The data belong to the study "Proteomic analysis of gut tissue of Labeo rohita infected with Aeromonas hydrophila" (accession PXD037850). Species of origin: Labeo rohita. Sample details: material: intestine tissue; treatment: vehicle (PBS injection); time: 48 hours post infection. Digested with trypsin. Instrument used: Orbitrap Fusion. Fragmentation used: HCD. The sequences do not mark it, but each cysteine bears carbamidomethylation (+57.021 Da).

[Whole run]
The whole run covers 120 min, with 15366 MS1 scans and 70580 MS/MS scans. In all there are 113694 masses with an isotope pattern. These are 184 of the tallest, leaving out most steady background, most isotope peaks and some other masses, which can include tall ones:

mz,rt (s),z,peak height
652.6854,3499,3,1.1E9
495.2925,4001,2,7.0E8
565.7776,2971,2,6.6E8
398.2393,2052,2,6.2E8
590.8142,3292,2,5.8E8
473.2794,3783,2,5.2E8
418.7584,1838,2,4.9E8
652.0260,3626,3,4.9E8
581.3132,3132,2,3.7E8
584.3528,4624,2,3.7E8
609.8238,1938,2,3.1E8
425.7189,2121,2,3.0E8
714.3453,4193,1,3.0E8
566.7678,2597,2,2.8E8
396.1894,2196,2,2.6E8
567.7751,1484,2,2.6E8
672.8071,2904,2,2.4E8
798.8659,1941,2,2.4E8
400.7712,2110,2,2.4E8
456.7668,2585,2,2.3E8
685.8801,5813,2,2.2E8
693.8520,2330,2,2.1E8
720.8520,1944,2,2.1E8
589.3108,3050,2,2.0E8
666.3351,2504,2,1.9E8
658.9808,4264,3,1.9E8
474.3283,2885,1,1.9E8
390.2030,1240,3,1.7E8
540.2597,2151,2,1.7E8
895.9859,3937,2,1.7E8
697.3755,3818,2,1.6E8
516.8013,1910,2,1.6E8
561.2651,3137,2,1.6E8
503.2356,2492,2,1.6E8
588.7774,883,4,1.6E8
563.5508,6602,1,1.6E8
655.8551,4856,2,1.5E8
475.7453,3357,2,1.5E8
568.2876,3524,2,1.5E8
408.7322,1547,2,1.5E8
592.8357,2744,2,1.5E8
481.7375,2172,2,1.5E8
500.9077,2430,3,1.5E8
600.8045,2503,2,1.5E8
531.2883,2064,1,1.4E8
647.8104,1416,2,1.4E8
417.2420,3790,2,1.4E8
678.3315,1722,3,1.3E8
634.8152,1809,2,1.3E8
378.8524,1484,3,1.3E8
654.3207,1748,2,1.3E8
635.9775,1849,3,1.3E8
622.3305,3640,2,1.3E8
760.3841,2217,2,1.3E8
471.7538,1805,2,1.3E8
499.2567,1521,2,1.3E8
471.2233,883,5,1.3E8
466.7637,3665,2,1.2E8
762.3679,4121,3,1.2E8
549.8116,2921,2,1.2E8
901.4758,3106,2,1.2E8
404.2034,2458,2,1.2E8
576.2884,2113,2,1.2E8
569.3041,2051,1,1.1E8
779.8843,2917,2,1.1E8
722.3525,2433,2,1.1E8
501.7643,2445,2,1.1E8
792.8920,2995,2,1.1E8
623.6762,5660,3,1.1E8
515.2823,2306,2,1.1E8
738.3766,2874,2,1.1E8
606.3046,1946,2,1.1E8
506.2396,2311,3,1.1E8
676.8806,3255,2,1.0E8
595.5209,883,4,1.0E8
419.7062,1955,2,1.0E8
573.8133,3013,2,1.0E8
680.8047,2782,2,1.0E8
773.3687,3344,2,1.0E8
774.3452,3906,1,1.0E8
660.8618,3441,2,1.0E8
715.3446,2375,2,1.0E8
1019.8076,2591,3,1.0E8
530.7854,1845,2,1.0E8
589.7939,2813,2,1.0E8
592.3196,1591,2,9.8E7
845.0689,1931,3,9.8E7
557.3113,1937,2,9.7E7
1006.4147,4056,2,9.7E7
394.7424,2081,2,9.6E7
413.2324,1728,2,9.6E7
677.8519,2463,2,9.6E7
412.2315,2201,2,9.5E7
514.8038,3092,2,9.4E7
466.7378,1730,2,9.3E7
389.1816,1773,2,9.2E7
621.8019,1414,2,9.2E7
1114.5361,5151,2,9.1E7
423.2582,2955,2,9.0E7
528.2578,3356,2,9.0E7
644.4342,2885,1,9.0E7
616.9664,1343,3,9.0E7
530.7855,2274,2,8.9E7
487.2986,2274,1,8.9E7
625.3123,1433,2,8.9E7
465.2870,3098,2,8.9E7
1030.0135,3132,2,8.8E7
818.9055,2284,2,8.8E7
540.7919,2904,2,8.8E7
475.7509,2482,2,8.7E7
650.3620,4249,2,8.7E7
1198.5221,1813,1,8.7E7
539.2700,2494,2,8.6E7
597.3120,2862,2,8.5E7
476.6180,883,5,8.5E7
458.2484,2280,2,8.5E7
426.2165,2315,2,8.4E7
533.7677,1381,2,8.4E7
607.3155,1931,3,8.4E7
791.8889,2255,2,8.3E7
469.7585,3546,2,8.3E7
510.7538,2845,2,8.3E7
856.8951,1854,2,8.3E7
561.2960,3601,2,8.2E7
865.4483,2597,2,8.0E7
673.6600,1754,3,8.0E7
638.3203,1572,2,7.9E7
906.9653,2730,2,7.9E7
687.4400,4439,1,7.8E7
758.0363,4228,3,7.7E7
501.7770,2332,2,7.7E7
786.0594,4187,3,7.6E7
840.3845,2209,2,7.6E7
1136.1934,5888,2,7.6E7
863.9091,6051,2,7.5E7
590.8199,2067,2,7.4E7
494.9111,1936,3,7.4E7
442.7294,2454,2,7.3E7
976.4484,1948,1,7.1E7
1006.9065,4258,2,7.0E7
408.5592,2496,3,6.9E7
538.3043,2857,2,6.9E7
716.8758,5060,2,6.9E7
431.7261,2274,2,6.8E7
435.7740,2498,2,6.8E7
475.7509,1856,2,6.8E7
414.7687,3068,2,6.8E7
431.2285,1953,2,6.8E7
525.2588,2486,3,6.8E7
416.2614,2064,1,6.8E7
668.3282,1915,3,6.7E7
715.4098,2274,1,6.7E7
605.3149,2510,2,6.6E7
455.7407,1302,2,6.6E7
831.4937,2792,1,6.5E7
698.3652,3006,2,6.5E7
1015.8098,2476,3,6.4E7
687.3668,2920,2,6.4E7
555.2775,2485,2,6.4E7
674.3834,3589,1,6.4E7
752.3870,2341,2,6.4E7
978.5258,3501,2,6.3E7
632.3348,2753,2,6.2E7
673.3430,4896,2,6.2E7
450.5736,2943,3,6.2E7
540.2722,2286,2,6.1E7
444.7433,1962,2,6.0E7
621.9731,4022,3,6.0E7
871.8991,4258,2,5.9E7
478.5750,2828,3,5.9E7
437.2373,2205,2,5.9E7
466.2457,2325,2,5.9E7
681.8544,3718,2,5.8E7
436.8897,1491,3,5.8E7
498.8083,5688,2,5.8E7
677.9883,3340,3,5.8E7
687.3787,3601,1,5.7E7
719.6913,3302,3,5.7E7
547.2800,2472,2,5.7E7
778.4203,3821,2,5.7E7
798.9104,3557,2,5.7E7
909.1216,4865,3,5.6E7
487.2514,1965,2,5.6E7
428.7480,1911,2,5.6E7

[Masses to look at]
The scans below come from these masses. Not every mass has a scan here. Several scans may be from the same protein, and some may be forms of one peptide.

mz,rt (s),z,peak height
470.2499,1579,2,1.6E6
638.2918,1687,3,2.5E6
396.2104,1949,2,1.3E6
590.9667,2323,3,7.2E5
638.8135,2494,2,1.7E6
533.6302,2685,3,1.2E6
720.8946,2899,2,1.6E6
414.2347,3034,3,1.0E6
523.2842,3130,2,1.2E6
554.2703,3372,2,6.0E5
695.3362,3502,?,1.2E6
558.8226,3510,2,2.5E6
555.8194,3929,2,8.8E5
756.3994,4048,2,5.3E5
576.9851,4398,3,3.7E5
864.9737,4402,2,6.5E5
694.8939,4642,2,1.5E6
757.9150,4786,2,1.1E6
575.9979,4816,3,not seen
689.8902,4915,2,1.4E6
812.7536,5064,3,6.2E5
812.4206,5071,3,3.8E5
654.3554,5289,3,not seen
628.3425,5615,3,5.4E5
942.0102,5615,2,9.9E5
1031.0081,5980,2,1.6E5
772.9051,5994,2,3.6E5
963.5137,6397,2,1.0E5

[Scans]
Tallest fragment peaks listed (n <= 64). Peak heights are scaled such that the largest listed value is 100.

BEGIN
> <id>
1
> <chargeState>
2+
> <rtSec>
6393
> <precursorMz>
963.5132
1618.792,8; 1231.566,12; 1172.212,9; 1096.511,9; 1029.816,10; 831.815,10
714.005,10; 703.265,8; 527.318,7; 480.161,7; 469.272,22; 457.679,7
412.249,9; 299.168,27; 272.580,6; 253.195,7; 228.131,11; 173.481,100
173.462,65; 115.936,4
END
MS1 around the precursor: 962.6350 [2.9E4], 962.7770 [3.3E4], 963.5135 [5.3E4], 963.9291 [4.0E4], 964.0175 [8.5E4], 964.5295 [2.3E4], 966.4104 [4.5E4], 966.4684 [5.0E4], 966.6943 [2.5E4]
Identified fragments:
b3: 299.168
b5: 469.272
y11: 1231.566
b2: 228.131
b4: 412.249
Proposed peptide: [+43.0058]-IAAIGLINEALDEGDLQK, 40%
From: Ras GTPase-activating IQGAP1 (ROHU_024704, A0A498MM11), if the peptide is right

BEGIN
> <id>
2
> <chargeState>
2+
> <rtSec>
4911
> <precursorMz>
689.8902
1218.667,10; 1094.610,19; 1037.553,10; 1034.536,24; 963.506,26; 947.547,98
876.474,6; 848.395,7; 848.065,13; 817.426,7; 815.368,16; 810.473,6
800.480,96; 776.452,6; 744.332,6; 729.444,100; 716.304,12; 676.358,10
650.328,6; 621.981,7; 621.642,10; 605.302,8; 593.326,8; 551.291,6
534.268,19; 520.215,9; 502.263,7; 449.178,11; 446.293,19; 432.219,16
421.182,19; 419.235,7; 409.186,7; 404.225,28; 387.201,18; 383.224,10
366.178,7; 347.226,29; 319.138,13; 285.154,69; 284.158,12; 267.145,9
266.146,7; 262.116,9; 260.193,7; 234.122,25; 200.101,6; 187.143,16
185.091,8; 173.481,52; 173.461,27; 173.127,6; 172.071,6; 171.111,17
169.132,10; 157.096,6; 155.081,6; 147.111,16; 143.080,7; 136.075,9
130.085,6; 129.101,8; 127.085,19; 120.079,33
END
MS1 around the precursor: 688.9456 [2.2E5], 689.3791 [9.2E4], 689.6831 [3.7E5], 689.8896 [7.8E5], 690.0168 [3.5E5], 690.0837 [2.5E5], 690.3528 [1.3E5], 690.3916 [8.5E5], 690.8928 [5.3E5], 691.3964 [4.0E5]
Identified fragments:
y7: 729.444
y9: 947.547
y8: 800.480
b3: 285.154
Imm-F: 120.079
y3: 347.226
a4: 404.225
internal NF-CO: 234.122
y10: 1094.610
y4: 446.293
b2: 171.111
y1: 147.111
b4: 432.219
internal GNF: 319.138
internal PSV: 284.158
internal PSVV: 383.224
internal NF: 262.116
b3-H2O: 267.145
internal PS: 185.091
y1-H2O: 129.101
internal PSV-H2O: 266.146
internal NFF: 409.186
y2: 260.193
internal FFA: 366.178
internal PS-CO: 157.096
internal GN: 172.071
b6: 650.328
y1-NH3: 130.085
Proposed peptide: LGNFFAPSVVSLK, 99%
From: Ras GTPase-activating IQGAP1 (ROHU_024704, A0A498MM11)

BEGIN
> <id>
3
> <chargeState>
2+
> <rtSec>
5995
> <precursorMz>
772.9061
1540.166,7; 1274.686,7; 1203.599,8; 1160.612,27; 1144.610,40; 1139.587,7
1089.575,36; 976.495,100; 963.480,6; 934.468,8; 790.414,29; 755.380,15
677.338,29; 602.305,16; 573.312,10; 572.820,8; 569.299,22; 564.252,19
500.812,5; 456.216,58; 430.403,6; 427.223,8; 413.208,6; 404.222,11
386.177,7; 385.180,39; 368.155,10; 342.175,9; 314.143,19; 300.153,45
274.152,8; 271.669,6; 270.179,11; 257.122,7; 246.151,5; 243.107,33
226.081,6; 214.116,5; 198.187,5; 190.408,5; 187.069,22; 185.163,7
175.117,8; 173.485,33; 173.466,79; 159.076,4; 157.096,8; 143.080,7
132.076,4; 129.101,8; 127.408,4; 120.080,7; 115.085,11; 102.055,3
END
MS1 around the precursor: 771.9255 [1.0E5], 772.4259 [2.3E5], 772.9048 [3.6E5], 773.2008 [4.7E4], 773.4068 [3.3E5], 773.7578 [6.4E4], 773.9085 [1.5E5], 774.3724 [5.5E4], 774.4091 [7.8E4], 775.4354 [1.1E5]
Identified fragments:
b4: 456.216
b3: 385.180
y9: 1089.575
y10: 1160.612
b3-NH3: 368.155
y1: 175.117
b2: 257.122
Imm-E: 102.055
Proposed peptide: QQQAVSETEKLQR, 90%
From: Apoptosis-stimulating of p53 protein 1 (H4Q32_014687, A0ABQ8LMM8)

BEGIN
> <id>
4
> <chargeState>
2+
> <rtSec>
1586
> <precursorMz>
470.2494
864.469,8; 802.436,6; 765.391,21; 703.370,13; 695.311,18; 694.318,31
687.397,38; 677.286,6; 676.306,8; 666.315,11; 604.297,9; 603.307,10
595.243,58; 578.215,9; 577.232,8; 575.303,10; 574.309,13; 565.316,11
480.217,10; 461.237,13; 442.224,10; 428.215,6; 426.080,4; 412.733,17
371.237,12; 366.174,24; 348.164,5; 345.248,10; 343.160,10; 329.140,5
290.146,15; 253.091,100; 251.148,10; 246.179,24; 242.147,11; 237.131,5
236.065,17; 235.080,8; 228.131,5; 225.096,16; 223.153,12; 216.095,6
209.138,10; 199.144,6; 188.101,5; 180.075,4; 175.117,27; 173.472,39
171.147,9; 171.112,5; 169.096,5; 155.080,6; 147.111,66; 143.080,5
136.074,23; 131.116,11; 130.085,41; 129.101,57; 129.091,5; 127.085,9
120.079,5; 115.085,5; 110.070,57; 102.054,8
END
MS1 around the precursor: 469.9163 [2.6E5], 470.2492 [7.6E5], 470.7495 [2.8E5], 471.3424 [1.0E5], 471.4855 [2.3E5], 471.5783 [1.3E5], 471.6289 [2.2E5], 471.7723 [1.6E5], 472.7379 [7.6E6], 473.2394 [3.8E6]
Identified fragments:
b2: 253.091
y1: 147.111
b5: 595.243
y1-H2O: 129.101
Imm-H: 110.070
y1-NH3: 130.085
y6: 687.397
y2: 246.179
b3: 366.174
y7^2+: 412.733
a2: 225.096
prec-H2O^2+: 461.237
y5: 574.309
internal HI-CO: 223.153
internal INDV: 442.224
internal HI: 251.148
b4: 480.217
internal IND: 343.160
y3: 345.248
b5-NH3: 578.215
internal VV-CO: 171.147
b2-H2O: 235.080
b5-H2O: 577.232
b6-H2O: 676.306
b6-NH3: 677.286
internal VV: 199.144
internal NDV: 329.140
b3-H2O: 348.164
internal IN: 228.131
Proposed peptide: DHINDVVK, 99%
From: Ras GTPase-activating IQGAP1 (ROHU_024704, A0A498MM11)

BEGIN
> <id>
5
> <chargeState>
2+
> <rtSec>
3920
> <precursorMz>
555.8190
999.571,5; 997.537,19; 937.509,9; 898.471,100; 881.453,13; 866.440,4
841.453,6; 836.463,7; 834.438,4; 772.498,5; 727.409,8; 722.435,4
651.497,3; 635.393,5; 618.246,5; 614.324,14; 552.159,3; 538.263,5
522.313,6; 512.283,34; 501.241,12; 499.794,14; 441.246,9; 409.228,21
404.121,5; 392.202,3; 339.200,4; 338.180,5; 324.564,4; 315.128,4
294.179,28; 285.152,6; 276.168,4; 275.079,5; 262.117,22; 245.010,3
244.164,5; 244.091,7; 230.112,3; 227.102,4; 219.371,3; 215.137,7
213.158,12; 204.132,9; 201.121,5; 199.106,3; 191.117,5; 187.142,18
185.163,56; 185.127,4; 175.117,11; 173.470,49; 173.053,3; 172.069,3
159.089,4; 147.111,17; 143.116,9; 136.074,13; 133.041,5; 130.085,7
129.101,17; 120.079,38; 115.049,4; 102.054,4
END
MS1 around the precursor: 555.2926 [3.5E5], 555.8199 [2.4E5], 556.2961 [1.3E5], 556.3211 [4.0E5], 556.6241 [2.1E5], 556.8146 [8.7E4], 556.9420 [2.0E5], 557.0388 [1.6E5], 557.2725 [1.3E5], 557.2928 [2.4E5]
Identified fragments:
y7: 898.471
a2: 185.163
y8: 997.537
y4: 614.324
Imm-Y: 136.074
b2: 213.158
y3: 501.241
y1: 175.117
y5: 727.409
internal GNL: 285.152
y6: 841.453
y2: 338.180
Proposed peptide: IVGNLLYYR, 99%
From: Ras GTPase-activating IQGAP1 (ROHU_024704, A0A498MM11)

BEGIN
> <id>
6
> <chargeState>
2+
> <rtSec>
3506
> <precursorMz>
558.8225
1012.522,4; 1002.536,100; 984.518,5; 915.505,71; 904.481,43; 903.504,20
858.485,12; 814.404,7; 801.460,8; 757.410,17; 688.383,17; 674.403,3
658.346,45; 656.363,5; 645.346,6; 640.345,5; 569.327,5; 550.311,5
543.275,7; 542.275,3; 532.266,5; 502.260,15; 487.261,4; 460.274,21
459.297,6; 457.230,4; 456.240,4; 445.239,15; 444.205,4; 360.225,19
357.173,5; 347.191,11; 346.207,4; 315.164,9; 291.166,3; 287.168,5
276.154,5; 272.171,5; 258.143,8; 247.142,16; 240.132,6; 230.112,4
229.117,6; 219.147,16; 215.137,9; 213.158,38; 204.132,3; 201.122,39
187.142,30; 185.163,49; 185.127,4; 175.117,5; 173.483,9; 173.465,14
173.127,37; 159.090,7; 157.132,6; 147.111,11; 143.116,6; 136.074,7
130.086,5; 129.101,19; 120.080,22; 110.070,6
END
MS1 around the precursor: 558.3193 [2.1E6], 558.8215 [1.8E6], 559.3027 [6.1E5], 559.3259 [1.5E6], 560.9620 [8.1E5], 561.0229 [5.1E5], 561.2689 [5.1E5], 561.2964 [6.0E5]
Identified fragments:
a2: 185.163
y8: 658.346
y10: 904.481
b2: 213.158
Imm-F: 120.080
b3: 360.225
y1-H2O: 129.101
y9: 757.410
y6: 502.260
y5: 445.239
y1: 147.111
b4: 459.297
prec-NH3^2+: 550.311
y1-NH3: 130.086
internal VFV: 346.207
y3: 291.166
y2: 204.132
Proposed peptide: IVFVVGGPGSGK, 95%
From: Adenylate kinase isoenzyme 1 (AK1, A0A498LXQ7)
Apparently also in the isolation window: ISGGLEVLAEK, charge 2, m/z 558.32; its peaks: b2 201.122, b3 258.143, y2 276.154, b4 315.164, y3 347.191, y4 460.274, y6 688.383, y7 801.460, y8 858.485, y9 915.505, y10 1002.536

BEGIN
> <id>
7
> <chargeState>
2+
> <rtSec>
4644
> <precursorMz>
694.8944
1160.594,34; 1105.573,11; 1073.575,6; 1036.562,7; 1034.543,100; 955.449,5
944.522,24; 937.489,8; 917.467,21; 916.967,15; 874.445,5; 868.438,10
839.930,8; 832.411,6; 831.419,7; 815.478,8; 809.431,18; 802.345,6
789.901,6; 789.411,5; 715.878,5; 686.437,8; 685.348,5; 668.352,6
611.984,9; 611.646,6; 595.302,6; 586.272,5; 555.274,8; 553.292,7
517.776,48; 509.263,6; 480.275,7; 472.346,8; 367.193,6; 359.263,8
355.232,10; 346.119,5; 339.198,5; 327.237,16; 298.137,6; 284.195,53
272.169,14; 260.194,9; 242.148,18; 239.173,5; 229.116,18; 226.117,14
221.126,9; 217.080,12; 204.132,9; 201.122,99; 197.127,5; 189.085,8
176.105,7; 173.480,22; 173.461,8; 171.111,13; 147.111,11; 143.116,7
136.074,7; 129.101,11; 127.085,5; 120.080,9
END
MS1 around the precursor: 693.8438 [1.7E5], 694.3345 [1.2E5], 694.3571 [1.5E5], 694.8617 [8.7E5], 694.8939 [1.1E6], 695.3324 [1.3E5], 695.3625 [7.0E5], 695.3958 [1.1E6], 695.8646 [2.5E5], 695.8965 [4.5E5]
Identified fragments:
y9: 1034.543
b3: 284.195
y9^2+: 517.776
internal GLA: 242.148
y7: 809.431
a4: 327.237
b2: 171.111
y10: 1105.573
y1: 147.111
y1-H2O: 129.101
b4: 355.232
y2: 204.132
internal PQITD: 555.274
y8: 937.489
Imm-Y: 136.074
y4: 480.275
y10^2+: 553.292
a2: 143.116
y3: 367.193
y9-NH3^2+: 509.263
y5: 595.302
internal PQITDL: 668.352
internal PQI: 339.198
Proposed peptide: LGLAPQITDLYGK, 99%
From: Ras GTPase-activating IQGAP1 (ROHU_024704, A0A498MM11)

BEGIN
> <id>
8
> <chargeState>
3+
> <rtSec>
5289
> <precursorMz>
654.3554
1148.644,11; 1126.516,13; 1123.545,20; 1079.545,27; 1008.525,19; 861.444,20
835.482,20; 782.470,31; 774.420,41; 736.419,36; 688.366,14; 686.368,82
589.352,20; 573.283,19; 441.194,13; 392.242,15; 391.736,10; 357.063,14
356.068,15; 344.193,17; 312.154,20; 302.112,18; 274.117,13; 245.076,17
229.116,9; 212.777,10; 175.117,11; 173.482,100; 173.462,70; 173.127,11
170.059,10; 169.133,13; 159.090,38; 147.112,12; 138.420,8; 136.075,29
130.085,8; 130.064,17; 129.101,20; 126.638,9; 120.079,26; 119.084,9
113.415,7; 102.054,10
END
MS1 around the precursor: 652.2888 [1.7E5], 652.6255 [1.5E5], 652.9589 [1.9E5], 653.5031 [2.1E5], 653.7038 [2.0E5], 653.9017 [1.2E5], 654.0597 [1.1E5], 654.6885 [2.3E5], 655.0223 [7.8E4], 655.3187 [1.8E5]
Identified fragments:
b6: 686.368
y6: 736.419
y9: 1079.545
Imm-F: 120.079
y7: 835.482
internal PVD: 312.154
y1-H2O: 129.101
y5: 589.352
b5: 573.283
internal PVDE: 441.194
y1: 147.112
Imm-E: 102.054
y1-NH3: 130.085
Proposed peptide: KIDSELPVDEVFTIVEK, 90%
From: Adenylate kinase isoenzyme 1 (AK1, A0A498LXQ7)

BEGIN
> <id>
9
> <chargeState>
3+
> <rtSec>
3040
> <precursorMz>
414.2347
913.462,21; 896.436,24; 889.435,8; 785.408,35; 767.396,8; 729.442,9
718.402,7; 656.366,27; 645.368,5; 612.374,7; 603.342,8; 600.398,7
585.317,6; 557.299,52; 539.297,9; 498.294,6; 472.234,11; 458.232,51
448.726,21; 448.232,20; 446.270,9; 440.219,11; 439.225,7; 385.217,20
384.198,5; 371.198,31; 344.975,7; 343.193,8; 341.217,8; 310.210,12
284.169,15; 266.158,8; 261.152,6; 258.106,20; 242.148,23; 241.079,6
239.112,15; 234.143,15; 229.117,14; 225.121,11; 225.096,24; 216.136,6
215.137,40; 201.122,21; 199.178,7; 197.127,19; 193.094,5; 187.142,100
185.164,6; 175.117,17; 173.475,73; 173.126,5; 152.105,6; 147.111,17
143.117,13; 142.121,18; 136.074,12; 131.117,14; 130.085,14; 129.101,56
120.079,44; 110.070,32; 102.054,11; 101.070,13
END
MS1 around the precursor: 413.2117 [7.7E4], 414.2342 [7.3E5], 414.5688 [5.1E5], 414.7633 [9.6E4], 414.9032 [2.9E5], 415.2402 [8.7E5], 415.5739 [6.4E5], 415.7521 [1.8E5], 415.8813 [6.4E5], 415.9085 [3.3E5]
Identified fragments:
a2: 187.142
y1-H2O: 129.101
y5: 557.299
y4: 458.232
b2: 215.137
y7: 785.408
Imm-H: 110.070
y3: 371.198
y6: 656.366
y8-NH3: 896.436
internal SH: 225.096
internal LQ: 242.148
y8: 913.462
internal EV-CO: 201.122
y8-NH3^2+: 448.726
internal QE: 258.106
y8-H2O^2+: 448.232
b2-H2O: 197.127
y1: 147.111
y2: 234.143
internal EV: 229.117
y1-NH3: 130.085
Imm-Q: 101.070
b3-H2O: 310.210
Imm-E: 102.054
internal TLQE: 472.234
y4-H2O: 440.219
internal TLQ: 343.193
y7-H2O: 767.396
b5: 585.317
y7-H2O^2+: 384.198
Proposed peptide: ITLQEVVSHSK, 99%
From: Ras GTPase-activating IQGAP1 (ROHU_024704, A0A498MM11)

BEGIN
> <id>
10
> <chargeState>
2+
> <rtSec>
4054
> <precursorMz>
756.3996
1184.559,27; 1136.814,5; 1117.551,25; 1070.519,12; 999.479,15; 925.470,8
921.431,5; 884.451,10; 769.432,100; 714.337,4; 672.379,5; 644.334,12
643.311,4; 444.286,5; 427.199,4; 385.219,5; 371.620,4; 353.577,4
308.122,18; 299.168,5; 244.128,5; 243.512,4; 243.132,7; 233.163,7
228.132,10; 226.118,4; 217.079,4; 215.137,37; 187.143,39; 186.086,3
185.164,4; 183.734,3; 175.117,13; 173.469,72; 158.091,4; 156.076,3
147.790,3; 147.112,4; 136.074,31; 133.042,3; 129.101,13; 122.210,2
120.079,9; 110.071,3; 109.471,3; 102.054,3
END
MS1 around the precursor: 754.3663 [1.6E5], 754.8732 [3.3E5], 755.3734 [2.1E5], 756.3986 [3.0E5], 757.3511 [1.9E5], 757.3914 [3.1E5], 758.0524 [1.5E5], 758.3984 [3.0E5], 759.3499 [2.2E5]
Identified fragments:
y7: 769.432
a2: 187.143
b2: 215.137
y11: 1184.559
y9: 999.479
y1: 175.117
y10: 1070.519
y8: 884.451
internal IN: 228.132
internal INA: 299.168
y4: 444.286
y7^2+: 385.219
y6: 672.379
y1-NH3: 158.091
internal NA: 186.086
Proposed peptide: TLINADDPPMAVVR, 99%
From: Ras GTPase-activating IQGAP1 (ROHU_024704, A0A498MM11)
Apparently also in the isolation window: SGYIFIQTDKPVYNPGDTVR, charge 3, m/z 757.39; its peaks: b3 308.122, y6 644.334, y8 921.431, y10 1117.551

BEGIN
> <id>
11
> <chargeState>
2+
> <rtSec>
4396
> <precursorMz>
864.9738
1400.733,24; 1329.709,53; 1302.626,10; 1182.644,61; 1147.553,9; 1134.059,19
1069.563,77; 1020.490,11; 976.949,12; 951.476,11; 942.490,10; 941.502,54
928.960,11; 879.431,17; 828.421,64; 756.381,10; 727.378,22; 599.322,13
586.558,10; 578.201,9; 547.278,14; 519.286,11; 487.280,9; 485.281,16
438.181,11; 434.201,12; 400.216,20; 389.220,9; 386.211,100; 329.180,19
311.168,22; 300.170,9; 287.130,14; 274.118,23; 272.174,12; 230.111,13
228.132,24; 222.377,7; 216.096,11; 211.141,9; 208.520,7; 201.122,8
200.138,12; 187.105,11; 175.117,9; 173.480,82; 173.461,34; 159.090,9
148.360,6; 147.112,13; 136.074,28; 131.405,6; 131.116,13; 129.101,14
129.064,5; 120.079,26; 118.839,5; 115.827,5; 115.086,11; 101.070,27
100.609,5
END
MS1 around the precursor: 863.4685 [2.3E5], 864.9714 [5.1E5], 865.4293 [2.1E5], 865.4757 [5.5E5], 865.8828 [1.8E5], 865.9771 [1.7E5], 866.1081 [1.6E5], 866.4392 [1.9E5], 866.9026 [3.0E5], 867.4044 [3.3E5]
Identified fragments:
y3: 386.211
y9: 1069.563
y7: 828.421
y10: 1182.644
y8: 941.502
y11: 1329.709
Imm-Q: 101.070
Imm-F: 120.079
y12: 1400.733
y6: 727.378
b3-H2O: 311.168
b4: 400.216
b3: 329.180
y4: 485.281
internal SQA: 287.130
b5: 547.278
y5: 599.322
internal TQ: 230.111
internal SQAF: 434.201
a5: 519.286
internal SQ: 216.096
y13-NH3^2+: 756.381
y1: 175.117
b2: 201.122
Proposed peptide: LSQAFLQLTQNVPNR, 99%
From: Phosphoacetylglucosamine mutase (H4Q32_021874, A0ABQ8MSH9)

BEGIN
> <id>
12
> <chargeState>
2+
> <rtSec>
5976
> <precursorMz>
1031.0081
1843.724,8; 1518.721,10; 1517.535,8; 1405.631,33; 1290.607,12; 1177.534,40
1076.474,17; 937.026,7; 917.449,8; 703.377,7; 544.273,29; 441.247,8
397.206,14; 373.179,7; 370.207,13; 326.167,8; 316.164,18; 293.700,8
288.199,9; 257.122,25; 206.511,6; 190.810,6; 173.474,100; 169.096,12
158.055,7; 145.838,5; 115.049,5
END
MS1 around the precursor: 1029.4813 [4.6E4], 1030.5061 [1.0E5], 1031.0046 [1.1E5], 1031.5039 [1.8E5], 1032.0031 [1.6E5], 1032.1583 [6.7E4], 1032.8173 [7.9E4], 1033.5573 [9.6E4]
Identified fragments: none made
Proposed peptide: no confident match

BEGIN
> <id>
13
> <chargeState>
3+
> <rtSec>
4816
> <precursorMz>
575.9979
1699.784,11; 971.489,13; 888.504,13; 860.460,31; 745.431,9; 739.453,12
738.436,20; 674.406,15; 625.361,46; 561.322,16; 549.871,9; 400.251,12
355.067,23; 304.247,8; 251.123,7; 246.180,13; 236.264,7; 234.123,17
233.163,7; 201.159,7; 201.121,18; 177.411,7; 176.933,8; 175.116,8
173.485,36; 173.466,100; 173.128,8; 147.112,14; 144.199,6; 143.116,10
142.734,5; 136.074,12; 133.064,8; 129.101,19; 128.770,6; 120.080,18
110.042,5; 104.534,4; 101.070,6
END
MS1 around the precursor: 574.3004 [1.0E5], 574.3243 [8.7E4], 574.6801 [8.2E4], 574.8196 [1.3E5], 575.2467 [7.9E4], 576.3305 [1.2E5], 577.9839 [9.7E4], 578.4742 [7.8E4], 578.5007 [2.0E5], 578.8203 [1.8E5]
Identified fragments:
b7: 625.361
y8: 860.460
b8: 738.436
y1-H2O: 129.101
y5: 561.322
y6: 674.406
y1: 147.112
y2: 246.180
y9-NH3: 971.489
b4: 400.251
y7: 745.431
Imm-Q: 101.070
Proposed peptide: KAVTPAGLQDAIDSLVK, 99%
From: Phosphoacetylglucosamine mutase (H4Q32_021874, A0ABQ8MSH9)

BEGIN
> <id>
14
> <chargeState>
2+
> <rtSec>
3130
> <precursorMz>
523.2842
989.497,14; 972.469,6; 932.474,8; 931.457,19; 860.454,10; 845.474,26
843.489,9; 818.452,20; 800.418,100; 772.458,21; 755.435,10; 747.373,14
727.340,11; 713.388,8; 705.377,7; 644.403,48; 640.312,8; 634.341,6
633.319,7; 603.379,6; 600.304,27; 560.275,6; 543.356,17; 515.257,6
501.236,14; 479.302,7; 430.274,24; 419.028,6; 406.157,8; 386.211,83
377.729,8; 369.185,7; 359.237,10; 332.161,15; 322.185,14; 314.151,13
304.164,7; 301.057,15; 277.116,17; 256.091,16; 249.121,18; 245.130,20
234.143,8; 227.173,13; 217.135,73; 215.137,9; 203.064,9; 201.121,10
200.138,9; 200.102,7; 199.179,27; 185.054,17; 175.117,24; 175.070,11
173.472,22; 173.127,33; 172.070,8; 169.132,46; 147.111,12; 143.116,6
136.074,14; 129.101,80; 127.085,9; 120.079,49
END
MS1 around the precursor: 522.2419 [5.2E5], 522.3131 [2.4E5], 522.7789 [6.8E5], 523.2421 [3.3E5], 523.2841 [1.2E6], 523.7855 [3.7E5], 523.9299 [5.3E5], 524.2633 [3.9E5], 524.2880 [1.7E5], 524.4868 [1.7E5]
Identified fragments:
y6: 644.403
y4: 430.274
y1: 175.117
y7: 772.458
y5: 543.356
b2-H2O: 185.054
b3-H2O: 256.091
a2: 175.070
y3: 359.237
y7-NH3: 755.435
y8: 843.489
b2: 203.064
y7-H2O^2+: 377.729
Proposed peptide: DSAQTLAALR, 99%
From: Ras GTPase-activating IQGAP1 (ROHU_024704, A0A498MM11)
Apparently also in the isolation window: IMSIVDPNR, charge 2, m/z 522.78; its peaks: b2 245.130, b3 332.161, y3 386.211, y4 501.236, y5 600.304, y6 713.388, y7 800.418, y8 931.457

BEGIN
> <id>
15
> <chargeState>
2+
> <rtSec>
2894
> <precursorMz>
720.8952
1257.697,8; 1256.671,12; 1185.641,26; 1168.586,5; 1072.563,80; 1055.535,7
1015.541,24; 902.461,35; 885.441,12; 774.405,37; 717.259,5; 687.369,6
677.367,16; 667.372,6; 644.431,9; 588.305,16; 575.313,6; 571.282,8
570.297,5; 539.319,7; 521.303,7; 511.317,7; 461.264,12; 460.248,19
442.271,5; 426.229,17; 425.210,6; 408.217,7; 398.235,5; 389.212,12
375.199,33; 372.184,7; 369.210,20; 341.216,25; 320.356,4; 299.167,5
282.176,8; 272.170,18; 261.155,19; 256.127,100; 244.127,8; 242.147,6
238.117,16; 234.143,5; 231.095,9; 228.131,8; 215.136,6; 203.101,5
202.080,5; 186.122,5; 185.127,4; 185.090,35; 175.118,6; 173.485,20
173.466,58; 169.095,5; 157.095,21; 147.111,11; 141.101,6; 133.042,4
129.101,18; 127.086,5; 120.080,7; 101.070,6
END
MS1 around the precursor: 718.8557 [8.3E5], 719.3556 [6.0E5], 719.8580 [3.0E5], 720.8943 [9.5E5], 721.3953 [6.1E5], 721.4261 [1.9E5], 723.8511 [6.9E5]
Identified fragments:
b3: 256.127
y10: 1072.563
y7: 774.405
b2: 185.090
y8: 902.461
y11: 1185.641
a4: 341.216
y9: 1015.541
a2: 157.095
b4: 369.210
y4: 460.248
y2: 261.155
y1-H2O: 129.101
b5: 426.229
y5: 588.305
y13^2+: 677.367
b3-H2O: 238.117
y12: 1256.671
y3: 389.212
y8-NH3: 885.441
y1: 147.111
y5-NH3: 571.282
y2-NH3: 244.127
internal PAL: 282.176
a3: 228.131
a6: 511.317
y10-NH3: 1055.535
b6: 539.319
y3-NH3: 372.184
b6-H2O: 521.303
b5-H2O: 408.217
y6: 687.369
internal LQ: 242.147
b7: 667.372
Imm-Q: 101.070
internal PA-CO: 141.101
internal GLQ: 299.167
internal PA: 169.095
a5: 398.235
internal AL: 185.127
Proposed peptide: SPALGLQSVQAQNK, 99%
From: Ras GTPase-activating IQGAP1 (ROHU_024704, A0A498MM11)

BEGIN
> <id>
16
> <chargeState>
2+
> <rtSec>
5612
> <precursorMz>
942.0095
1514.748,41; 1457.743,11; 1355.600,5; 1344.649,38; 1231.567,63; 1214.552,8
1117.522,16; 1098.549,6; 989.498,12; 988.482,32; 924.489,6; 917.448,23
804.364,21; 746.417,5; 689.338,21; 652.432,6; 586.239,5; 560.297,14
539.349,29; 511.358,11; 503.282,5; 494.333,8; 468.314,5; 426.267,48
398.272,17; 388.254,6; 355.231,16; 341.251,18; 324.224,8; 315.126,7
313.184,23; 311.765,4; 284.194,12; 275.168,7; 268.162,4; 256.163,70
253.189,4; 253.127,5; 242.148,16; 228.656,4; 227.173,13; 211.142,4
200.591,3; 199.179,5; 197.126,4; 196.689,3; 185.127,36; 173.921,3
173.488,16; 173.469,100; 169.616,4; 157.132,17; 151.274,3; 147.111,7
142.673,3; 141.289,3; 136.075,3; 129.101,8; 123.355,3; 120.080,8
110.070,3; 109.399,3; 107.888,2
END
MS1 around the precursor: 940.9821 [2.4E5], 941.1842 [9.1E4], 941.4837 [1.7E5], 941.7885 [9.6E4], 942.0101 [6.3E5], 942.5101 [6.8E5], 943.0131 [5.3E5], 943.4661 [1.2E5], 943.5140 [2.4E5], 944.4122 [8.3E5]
Identified fragments:
b3: 256.163
y11: 1231.567
b5: 426.267
y14: 1514.748
y12: 1344.649
b2: 185.127
y9: 988.482
b6: 539.349
y8: 917.448
internal AAIG: 313.184
y6: 689.338
y7: 804.364
a5: 398.272
a2: 157.132
internal AIGL: 355.231
y10: 1117.522
internal LQ: 242.148
y5: 560.297
internal LI: 227.173
internal IGL: 284.194
a6: 511.358
y13: 1457.743
y11-NH3: 1214.552
y1-H2O: 129.101
y2: 275.168
y1: 147.111
internal NEA: 315.126
b7: 652.432
y3: 388.254
internal LI-CO: 199.179
y4: 503.282
Proposed peptide: IAAIGLINEALDEGDLQK, 99%
From: Ras GTPase-activating IQGAP1 (ROHU_024704, A0A498MM11)

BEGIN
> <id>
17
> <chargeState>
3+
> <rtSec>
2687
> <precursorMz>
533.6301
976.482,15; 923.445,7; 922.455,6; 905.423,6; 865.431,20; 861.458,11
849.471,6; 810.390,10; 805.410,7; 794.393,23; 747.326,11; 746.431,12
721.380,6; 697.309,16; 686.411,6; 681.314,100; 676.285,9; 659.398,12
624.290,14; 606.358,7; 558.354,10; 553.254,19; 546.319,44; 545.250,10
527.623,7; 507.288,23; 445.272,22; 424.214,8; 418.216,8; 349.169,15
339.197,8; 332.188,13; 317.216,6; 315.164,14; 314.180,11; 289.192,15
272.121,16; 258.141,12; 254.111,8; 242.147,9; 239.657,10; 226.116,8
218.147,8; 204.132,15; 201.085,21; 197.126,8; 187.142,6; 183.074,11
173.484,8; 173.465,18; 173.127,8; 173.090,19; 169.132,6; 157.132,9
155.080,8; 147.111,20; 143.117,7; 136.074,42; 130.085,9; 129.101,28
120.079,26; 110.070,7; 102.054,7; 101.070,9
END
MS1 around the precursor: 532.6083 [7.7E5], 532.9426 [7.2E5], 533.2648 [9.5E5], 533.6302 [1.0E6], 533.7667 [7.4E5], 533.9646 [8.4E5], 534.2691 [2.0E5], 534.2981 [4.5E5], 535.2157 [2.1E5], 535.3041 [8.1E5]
Identified fragments:
y5: 546.319
y1-H2O: 129.101
b5-NH3: 507.288
y4: 445.272
y1: 147.111
y2: 204.132
y9: 976.482
y3-NH3: 315.164
y3: 332.188
y6: 659.398
y7: 746.431
y3-H2O: 314.180
b2-NH3: 183.074
y8: 861.458
a1: 101.070
y1-NH3: 130.085
b8-H2O^2+: 418.216
prec-H2O^3+: 527.623
b6-NH3: 606.358
b7-NH3: 721.380
b9-H2O: 922.455
Proposed peptide: QAKPVVDDSLTLQGK, 99%
From: Ras GTPase-activating IQGAP1 (ROHU_024704, A0A498MM11)
Apparently also in the isolation window: EAALGAGFSDK, charge 2, m/z 533.26; its peaks: b2 201.085, b3 272.121, y3 349.169, y5 553.254, y6 624.290, y7 681.314, y8 794.393, y9 865.431

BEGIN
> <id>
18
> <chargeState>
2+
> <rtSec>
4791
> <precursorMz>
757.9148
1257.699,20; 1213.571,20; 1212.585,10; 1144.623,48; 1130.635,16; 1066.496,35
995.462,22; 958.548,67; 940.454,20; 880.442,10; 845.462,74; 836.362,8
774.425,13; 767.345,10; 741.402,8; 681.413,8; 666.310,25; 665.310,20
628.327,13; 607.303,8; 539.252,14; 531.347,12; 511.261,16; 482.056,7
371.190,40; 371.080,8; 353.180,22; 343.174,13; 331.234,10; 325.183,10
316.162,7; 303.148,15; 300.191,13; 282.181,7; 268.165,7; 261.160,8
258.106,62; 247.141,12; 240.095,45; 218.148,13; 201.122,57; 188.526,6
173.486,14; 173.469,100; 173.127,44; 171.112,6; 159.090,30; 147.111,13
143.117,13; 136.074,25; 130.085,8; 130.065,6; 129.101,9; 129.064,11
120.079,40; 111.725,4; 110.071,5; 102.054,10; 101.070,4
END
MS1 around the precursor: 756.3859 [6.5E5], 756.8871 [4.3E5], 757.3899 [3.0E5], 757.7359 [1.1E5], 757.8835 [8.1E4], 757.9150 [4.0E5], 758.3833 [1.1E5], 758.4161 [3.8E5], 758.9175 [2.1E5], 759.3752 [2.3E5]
Identified fragments:
y8: 845.462
y9: 958.548
b2: 258.106
y2-NH3: 201.122
y10: 1144.623
b2-H2O: 240.095
b3: 371.190
Imm-W: 159.090
b3-H2O: 353.180
y11: 1257.699
b4-H2O: 539.252
y1: 147.111
y7: 774.425
y2: 218.148
y5: 531.347
y3: 331.234
a1: 102.054
y1-H2O: 129.101
y1-NH3: 130.085
Imm-Q: 101.070
Proposed peptide: EQLWLANESLIAK, 99%
From: Ras GTPase-activating IQGAP1 (ROHU_024704, A0A498MM11)

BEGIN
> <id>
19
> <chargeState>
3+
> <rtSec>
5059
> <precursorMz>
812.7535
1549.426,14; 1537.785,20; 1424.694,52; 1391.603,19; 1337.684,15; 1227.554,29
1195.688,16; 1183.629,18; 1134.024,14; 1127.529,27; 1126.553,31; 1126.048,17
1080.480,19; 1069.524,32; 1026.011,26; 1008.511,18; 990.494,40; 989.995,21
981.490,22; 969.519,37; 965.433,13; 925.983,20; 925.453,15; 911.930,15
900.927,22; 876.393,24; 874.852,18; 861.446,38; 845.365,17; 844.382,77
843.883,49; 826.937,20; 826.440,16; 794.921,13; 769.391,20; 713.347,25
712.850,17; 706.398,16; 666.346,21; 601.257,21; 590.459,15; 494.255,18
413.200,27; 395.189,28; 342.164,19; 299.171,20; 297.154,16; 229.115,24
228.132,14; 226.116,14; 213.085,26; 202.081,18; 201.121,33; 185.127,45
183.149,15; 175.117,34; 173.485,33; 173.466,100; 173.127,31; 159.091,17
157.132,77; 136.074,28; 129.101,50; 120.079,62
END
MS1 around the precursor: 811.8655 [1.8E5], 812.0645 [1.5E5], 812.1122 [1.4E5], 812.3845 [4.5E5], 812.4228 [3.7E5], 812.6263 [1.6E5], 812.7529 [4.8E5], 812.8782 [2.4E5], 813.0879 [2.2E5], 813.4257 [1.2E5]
Identified fragments:
a2: 157.132
y12: 1424.694
b2: 185.127
y17^2+: 990.494
y15^2+: 861.446
y1: 175.117
y19^2+: 1069.524
y20^2+: 1126.553
Imm-Y: 136.074
y18^2+: 1026.011
y12^2+ isotope: 713.347
y17-H2O^2+: 981.490
y5: 666.346
y16^2+: 925.983
y13: 1537.785
y13^2+: 769.391
b3: 299.171
y12^2+: 712.850
y11: 1337.684
Proposed peptide: ALNSAEQ[+0.9840]ALLSADEDKLYNTLR, 50%; alternatively ALNSAEQALLSADEDKLYNTLR isolated at M+1, 35%
The extra dalton could be deamidation or an isotope peak.
From: Ras GTPase-activating IQGAP1 (ROHU_024704, A0A498MM11)

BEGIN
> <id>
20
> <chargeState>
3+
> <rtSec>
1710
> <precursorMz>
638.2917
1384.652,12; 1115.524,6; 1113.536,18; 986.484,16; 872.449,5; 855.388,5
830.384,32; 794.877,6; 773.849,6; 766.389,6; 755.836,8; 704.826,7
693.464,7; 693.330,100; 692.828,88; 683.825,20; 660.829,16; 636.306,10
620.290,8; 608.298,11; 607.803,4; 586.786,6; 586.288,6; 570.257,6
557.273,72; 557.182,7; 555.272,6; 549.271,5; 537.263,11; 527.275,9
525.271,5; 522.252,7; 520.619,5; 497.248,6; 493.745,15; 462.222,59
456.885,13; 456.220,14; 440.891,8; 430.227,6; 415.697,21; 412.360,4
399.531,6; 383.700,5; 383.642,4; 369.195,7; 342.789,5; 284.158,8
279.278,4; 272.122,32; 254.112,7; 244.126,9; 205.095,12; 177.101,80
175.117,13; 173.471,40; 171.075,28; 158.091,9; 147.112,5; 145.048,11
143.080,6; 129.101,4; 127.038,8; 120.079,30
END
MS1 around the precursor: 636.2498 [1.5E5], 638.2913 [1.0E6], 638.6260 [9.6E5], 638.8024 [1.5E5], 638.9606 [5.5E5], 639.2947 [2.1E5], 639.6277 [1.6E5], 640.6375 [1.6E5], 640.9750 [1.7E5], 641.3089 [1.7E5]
Identified fragments: none made
Proposed peptide: no confident match

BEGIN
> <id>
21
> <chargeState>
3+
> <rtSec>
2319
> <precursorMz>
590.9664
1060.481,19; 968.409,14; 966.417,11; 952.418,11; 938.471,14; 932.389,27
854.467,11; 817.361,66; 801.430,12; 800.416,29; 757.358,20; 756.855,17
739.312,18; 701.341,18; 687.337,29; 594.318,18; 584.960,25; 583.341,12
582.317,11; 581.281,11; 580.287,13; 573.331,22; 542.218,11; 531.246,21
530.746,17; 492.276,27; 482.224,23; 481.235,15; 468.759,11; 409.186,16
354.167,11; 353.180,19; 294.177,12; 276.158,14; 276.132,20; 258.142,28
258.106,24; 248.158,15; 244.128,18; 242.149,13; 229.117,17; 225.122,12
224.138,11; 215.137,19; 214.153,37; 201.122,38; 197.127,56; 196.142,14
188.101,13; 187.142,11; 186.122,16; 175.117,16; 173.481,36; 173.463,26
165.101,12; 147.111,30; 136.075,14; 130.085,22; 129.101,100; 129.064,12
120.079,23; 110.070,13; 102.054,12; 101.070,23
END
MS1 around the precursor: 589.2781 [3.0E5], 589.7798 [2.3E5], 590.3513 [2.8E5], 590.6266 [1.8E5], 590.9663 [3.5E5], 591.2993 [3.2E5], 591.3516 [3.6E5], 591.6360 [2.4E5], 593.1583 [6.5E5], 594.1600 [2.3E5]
Identified fragments:
y1-H2O: 129.101
y7: 817.361
a2: 214.153
y1: 147.111
y2-H2O: 258.142
y8: 932.389
prec-H2O^3+: 584.960
a1: 101.070
b4-NH3: 482.224
y1-NH3: 130.085
y9^2+ isotope: 531.246
y13-NH3^2+ isotope: 757.358
b3-NH3: 353.180
y9: 1060.481
b5-H2O: 594.318
y12^2+: 701.341
y9^2+: 530.746
y13-NH3^2+: 756.855
y7^2+: 409.186
b4-H2O: 481.235
y2: 276.158
y10^2+: 580.287
b2: 242.149
Imm-E: 102.054
b2-NH3: 225.122
b8-H2O^2+: 468.759
internal PNTND: 542.218
b2-H2O: 224.138
Proposed peptide: QIQELVKDPNTNDEK, 99%
From: Phosphoacetylglucosamine mutase (H4Q32_021874, A0ABQ8MSH9)

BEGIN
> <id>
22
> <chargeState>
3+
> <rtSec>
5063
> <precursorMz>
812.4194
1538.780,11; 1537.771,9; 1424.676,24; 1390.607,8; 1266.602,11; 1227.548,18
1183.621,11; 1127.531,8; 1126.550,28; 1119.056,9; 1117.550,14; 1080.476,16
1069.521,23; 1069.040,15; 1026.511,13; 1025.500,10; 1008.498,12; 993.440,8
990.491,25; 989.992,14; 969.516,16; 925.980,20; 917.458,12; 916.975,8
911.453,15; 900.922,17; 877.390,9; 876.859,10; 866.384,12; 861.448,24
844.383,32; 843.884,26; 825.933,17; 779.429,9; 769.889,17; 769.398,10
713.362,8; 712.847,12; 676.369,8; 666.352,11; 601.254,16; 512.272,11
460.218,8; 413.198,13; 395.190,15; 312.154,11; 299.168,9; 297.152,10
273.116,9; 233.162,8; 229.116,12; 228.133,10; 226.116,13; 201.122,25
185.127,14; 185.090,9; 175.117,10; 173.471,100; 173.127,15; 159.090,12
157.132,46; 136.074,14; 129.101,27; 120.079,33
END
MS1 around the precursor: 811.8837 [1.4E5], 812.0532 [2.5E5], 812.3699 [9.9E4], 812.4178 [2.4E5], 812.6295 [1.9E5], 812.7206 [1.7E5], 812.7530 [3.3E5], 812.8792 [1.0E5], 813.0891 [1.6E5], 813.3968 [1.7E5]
Identified fragments:
a2: 157.132
y17^2+ isotope: 990.491
y12: 1424.676
y15^2+: 861.448
y14^2+: 825.933
y19^2+: 1069.040
y20-NH3^2+: 1117.550
b2: 185.127
Imm-Y: 136.074
y17^2+: 989.992
y12^2+: 712.847
y5: 666.352
y13 isotope: 1538.780
y1: 175.117
b3: 299.168
internal NSA: 273.116
y6: 779.429
y13: 1537.771
Proposed peptide: ALNSAEQALLSADEDKLYNTLR, 90%
From: Ras GTPase-activating IQGAP1 (ROHU_024704, A0A498MM11)

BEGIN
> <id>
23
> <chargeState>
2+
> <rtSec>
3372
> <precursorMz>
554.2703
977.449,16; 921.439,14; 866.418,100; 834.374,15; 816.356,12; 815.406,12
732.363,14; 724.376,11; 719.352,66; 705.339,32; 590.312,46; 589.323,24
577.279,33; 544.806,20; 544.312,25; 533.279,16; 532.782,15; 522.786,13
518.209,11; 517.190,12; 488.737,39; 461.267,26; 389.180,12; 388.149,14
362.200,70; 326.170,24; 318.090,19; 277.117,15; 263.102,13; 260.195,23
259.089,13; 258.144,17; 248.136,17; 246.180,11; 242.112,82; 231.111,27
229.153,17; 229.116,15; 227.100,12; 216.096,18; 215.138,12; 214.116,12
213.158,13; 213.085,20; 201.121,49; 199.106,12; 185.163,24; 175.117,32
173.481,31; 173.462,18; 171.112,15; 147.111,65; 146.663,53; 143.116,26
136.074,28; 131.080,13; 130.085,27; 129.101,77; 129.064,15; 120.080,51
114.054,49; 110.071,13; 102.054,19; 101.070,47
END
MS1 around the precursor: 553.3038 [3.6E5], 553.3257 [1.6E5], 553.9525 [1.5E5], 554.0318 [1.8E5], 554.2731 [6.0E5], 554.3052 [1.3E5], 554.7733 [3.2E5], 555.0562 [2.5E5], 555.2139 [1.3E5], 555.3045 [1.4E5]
Identified fragments:
y7: 866.418
b2: 242.112
y1-H2O: 129.101
y3: 362.200
y6: 719.352
y1: 147.111
Imm-F: 120.080
internal EV-CO: 201.121
b1: 114.054
Imm-Q: 101.070
y5: 590.312
y8-H2O^2+: 488.737
y1-NH3: 130.085
y4: 461.267
Imm-E: 102.054
internal SQ: 216.096
y2-NH3: 258.144
y8-NH3: 977.449
internal EV: 229.116
internal FE: 277.117
internal EE: 259.089
a2: 214.116
b3: 389.180
Proposed peptide: [+42.0106]-AQFEEVSQK, 99%
From: Phosphoacetylglucosamine mutase (H4Q32_021874, A0ABQ8MSH9)

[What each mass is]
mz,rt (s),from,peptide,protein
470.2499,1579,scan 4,DHINDVVK,Ras GTPase-activating IQGAP1 (A0A498MM11)
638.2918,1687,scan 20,unknown,-
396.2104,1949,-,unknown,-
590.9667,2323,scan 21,QIQELVKDPNTNDEK,Phosphoacetylglucosamine mutase (A0ABQ8MSH9)
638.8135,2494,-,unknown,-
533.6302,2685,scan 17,QAKPVVDDSLTLQGK,Ras GTPase-activating IQGAP1 (A0A498MM11)
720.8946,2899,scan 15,SPALGLQSVQAQNK,Ras GTPase-activating IQGAP1 (A0A498MM11)
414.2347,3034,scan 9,ITLQEVVSHSK,Ras GTPase-activating IQGAP1 (A0A498MM11)
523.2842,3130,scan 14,DSAQTLAALR,Ras GTPase-activating IQGAP1 (A0A498MM11)
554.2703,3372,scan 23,[+42.0106]-AQFEEVSQK,Phosphoacetylglucosamine mutase (A0ABQ8MSH9)
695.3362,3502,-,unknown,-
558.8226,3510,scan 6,IVFVVGGPGSGK,AK1
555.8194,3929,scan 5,IVGNLLYYR,Ras GTPase-activating IQGAP1 (A0A498MM11)
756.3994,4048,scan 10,TLINADDPPMAVVR,Ras GTPase-activating IQGAP1 (A0A498MM11)
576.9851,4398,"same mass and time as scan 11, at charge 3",LSQAFLQLTQNVPNR,Phosphoacetylglucosamine mutase (A0ABQ8MSH9)
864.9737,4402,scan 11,LSQAFLQLTQNVPNR,Phosphoacetylglucosamine mutase (A0ABQ8MSH9)
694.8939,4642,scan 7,LGLAPQITDLYGK,Ras GTPase-activating IQGAP1 (A0A498MM11)
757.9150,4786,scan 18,EQLWLANESLIAK,Ras GTPase-activating IQGAP1 (A0A498MM11)
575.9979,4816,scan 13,KAVTPAGLQDAIDSLVK,Phosphoacetylglucosamine mutase (A0ABQ8MSH9)
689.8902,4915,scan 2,LGNFFAPSVVSLK,Ras GTPase-activating IQGAP1 (A0A498MM11)
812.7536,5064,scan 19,ALNSAEQ[+0.9840]ALLSADEDKLYNTLR (uncertain),Ras GTPase-activating IQGAP1 (A0A498MM11)
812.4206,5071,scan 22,ALNSAEQALLSADEDKLYNTLR,Ras GTPase-activating IQGAP1 (A0A498MM11)
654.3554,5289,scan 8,KIDSELPVDEVFTIVEK,AK1
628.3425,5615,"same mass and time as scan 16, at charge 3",IAAIGLINEALDEGDLQK,Ras GTPase-activating IQGAP1 (A0A498MM11)
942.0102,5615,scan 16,IAAIGLINEALDEGDLQK,Ras GTPase-activating IQGAP1 (A0A498MM11)
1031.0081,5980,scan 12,unknown,-
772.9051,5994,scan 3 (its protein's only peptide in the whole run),QQQAVSETEKLQR,Apoptosis-stimulating of p53 protein 1 (A0ABQ8LMM8) (rests on one peptide)
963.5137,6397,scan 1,[+43.0058]-IAAIGLINEALDEGDLQK (only a guess),"Ras GTPase-activating IQGAP1 (A0A498MM11), if the peptide is right"

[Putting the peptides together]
- Scans 2, 4, 5, 7, 9, 10, 14, 15, 16, 17, 18, 19 and 22: 12 peptides of Ras GTPase-activating IQGAP1 (ROHU_024704, A0A498MM11). These scans cover residues 79-91, 160-172, 230-265, 461-478, 560-569, 661-673, 733-740, 756-769, 824-834, 1085-1093 and 1339-1353 of its 1555 residues. Scan 1 may belong here too.
- Scans 6 and 8: 2 peptides of Adenylate kinase isoenzyme 1 (AK1, A0A498LXQ7). These scans cover residues 10-21 and 172-188 of its 194 residues.
- Scans 11, 13, 21 and 23: 4 peptides of Phosphoacetylglucosamine mutase (H4Q32_021874, A0ABQ8MSH9). These scans cover residues 2-10, 188-202, 387-401 and 473-489 of its 545 residues.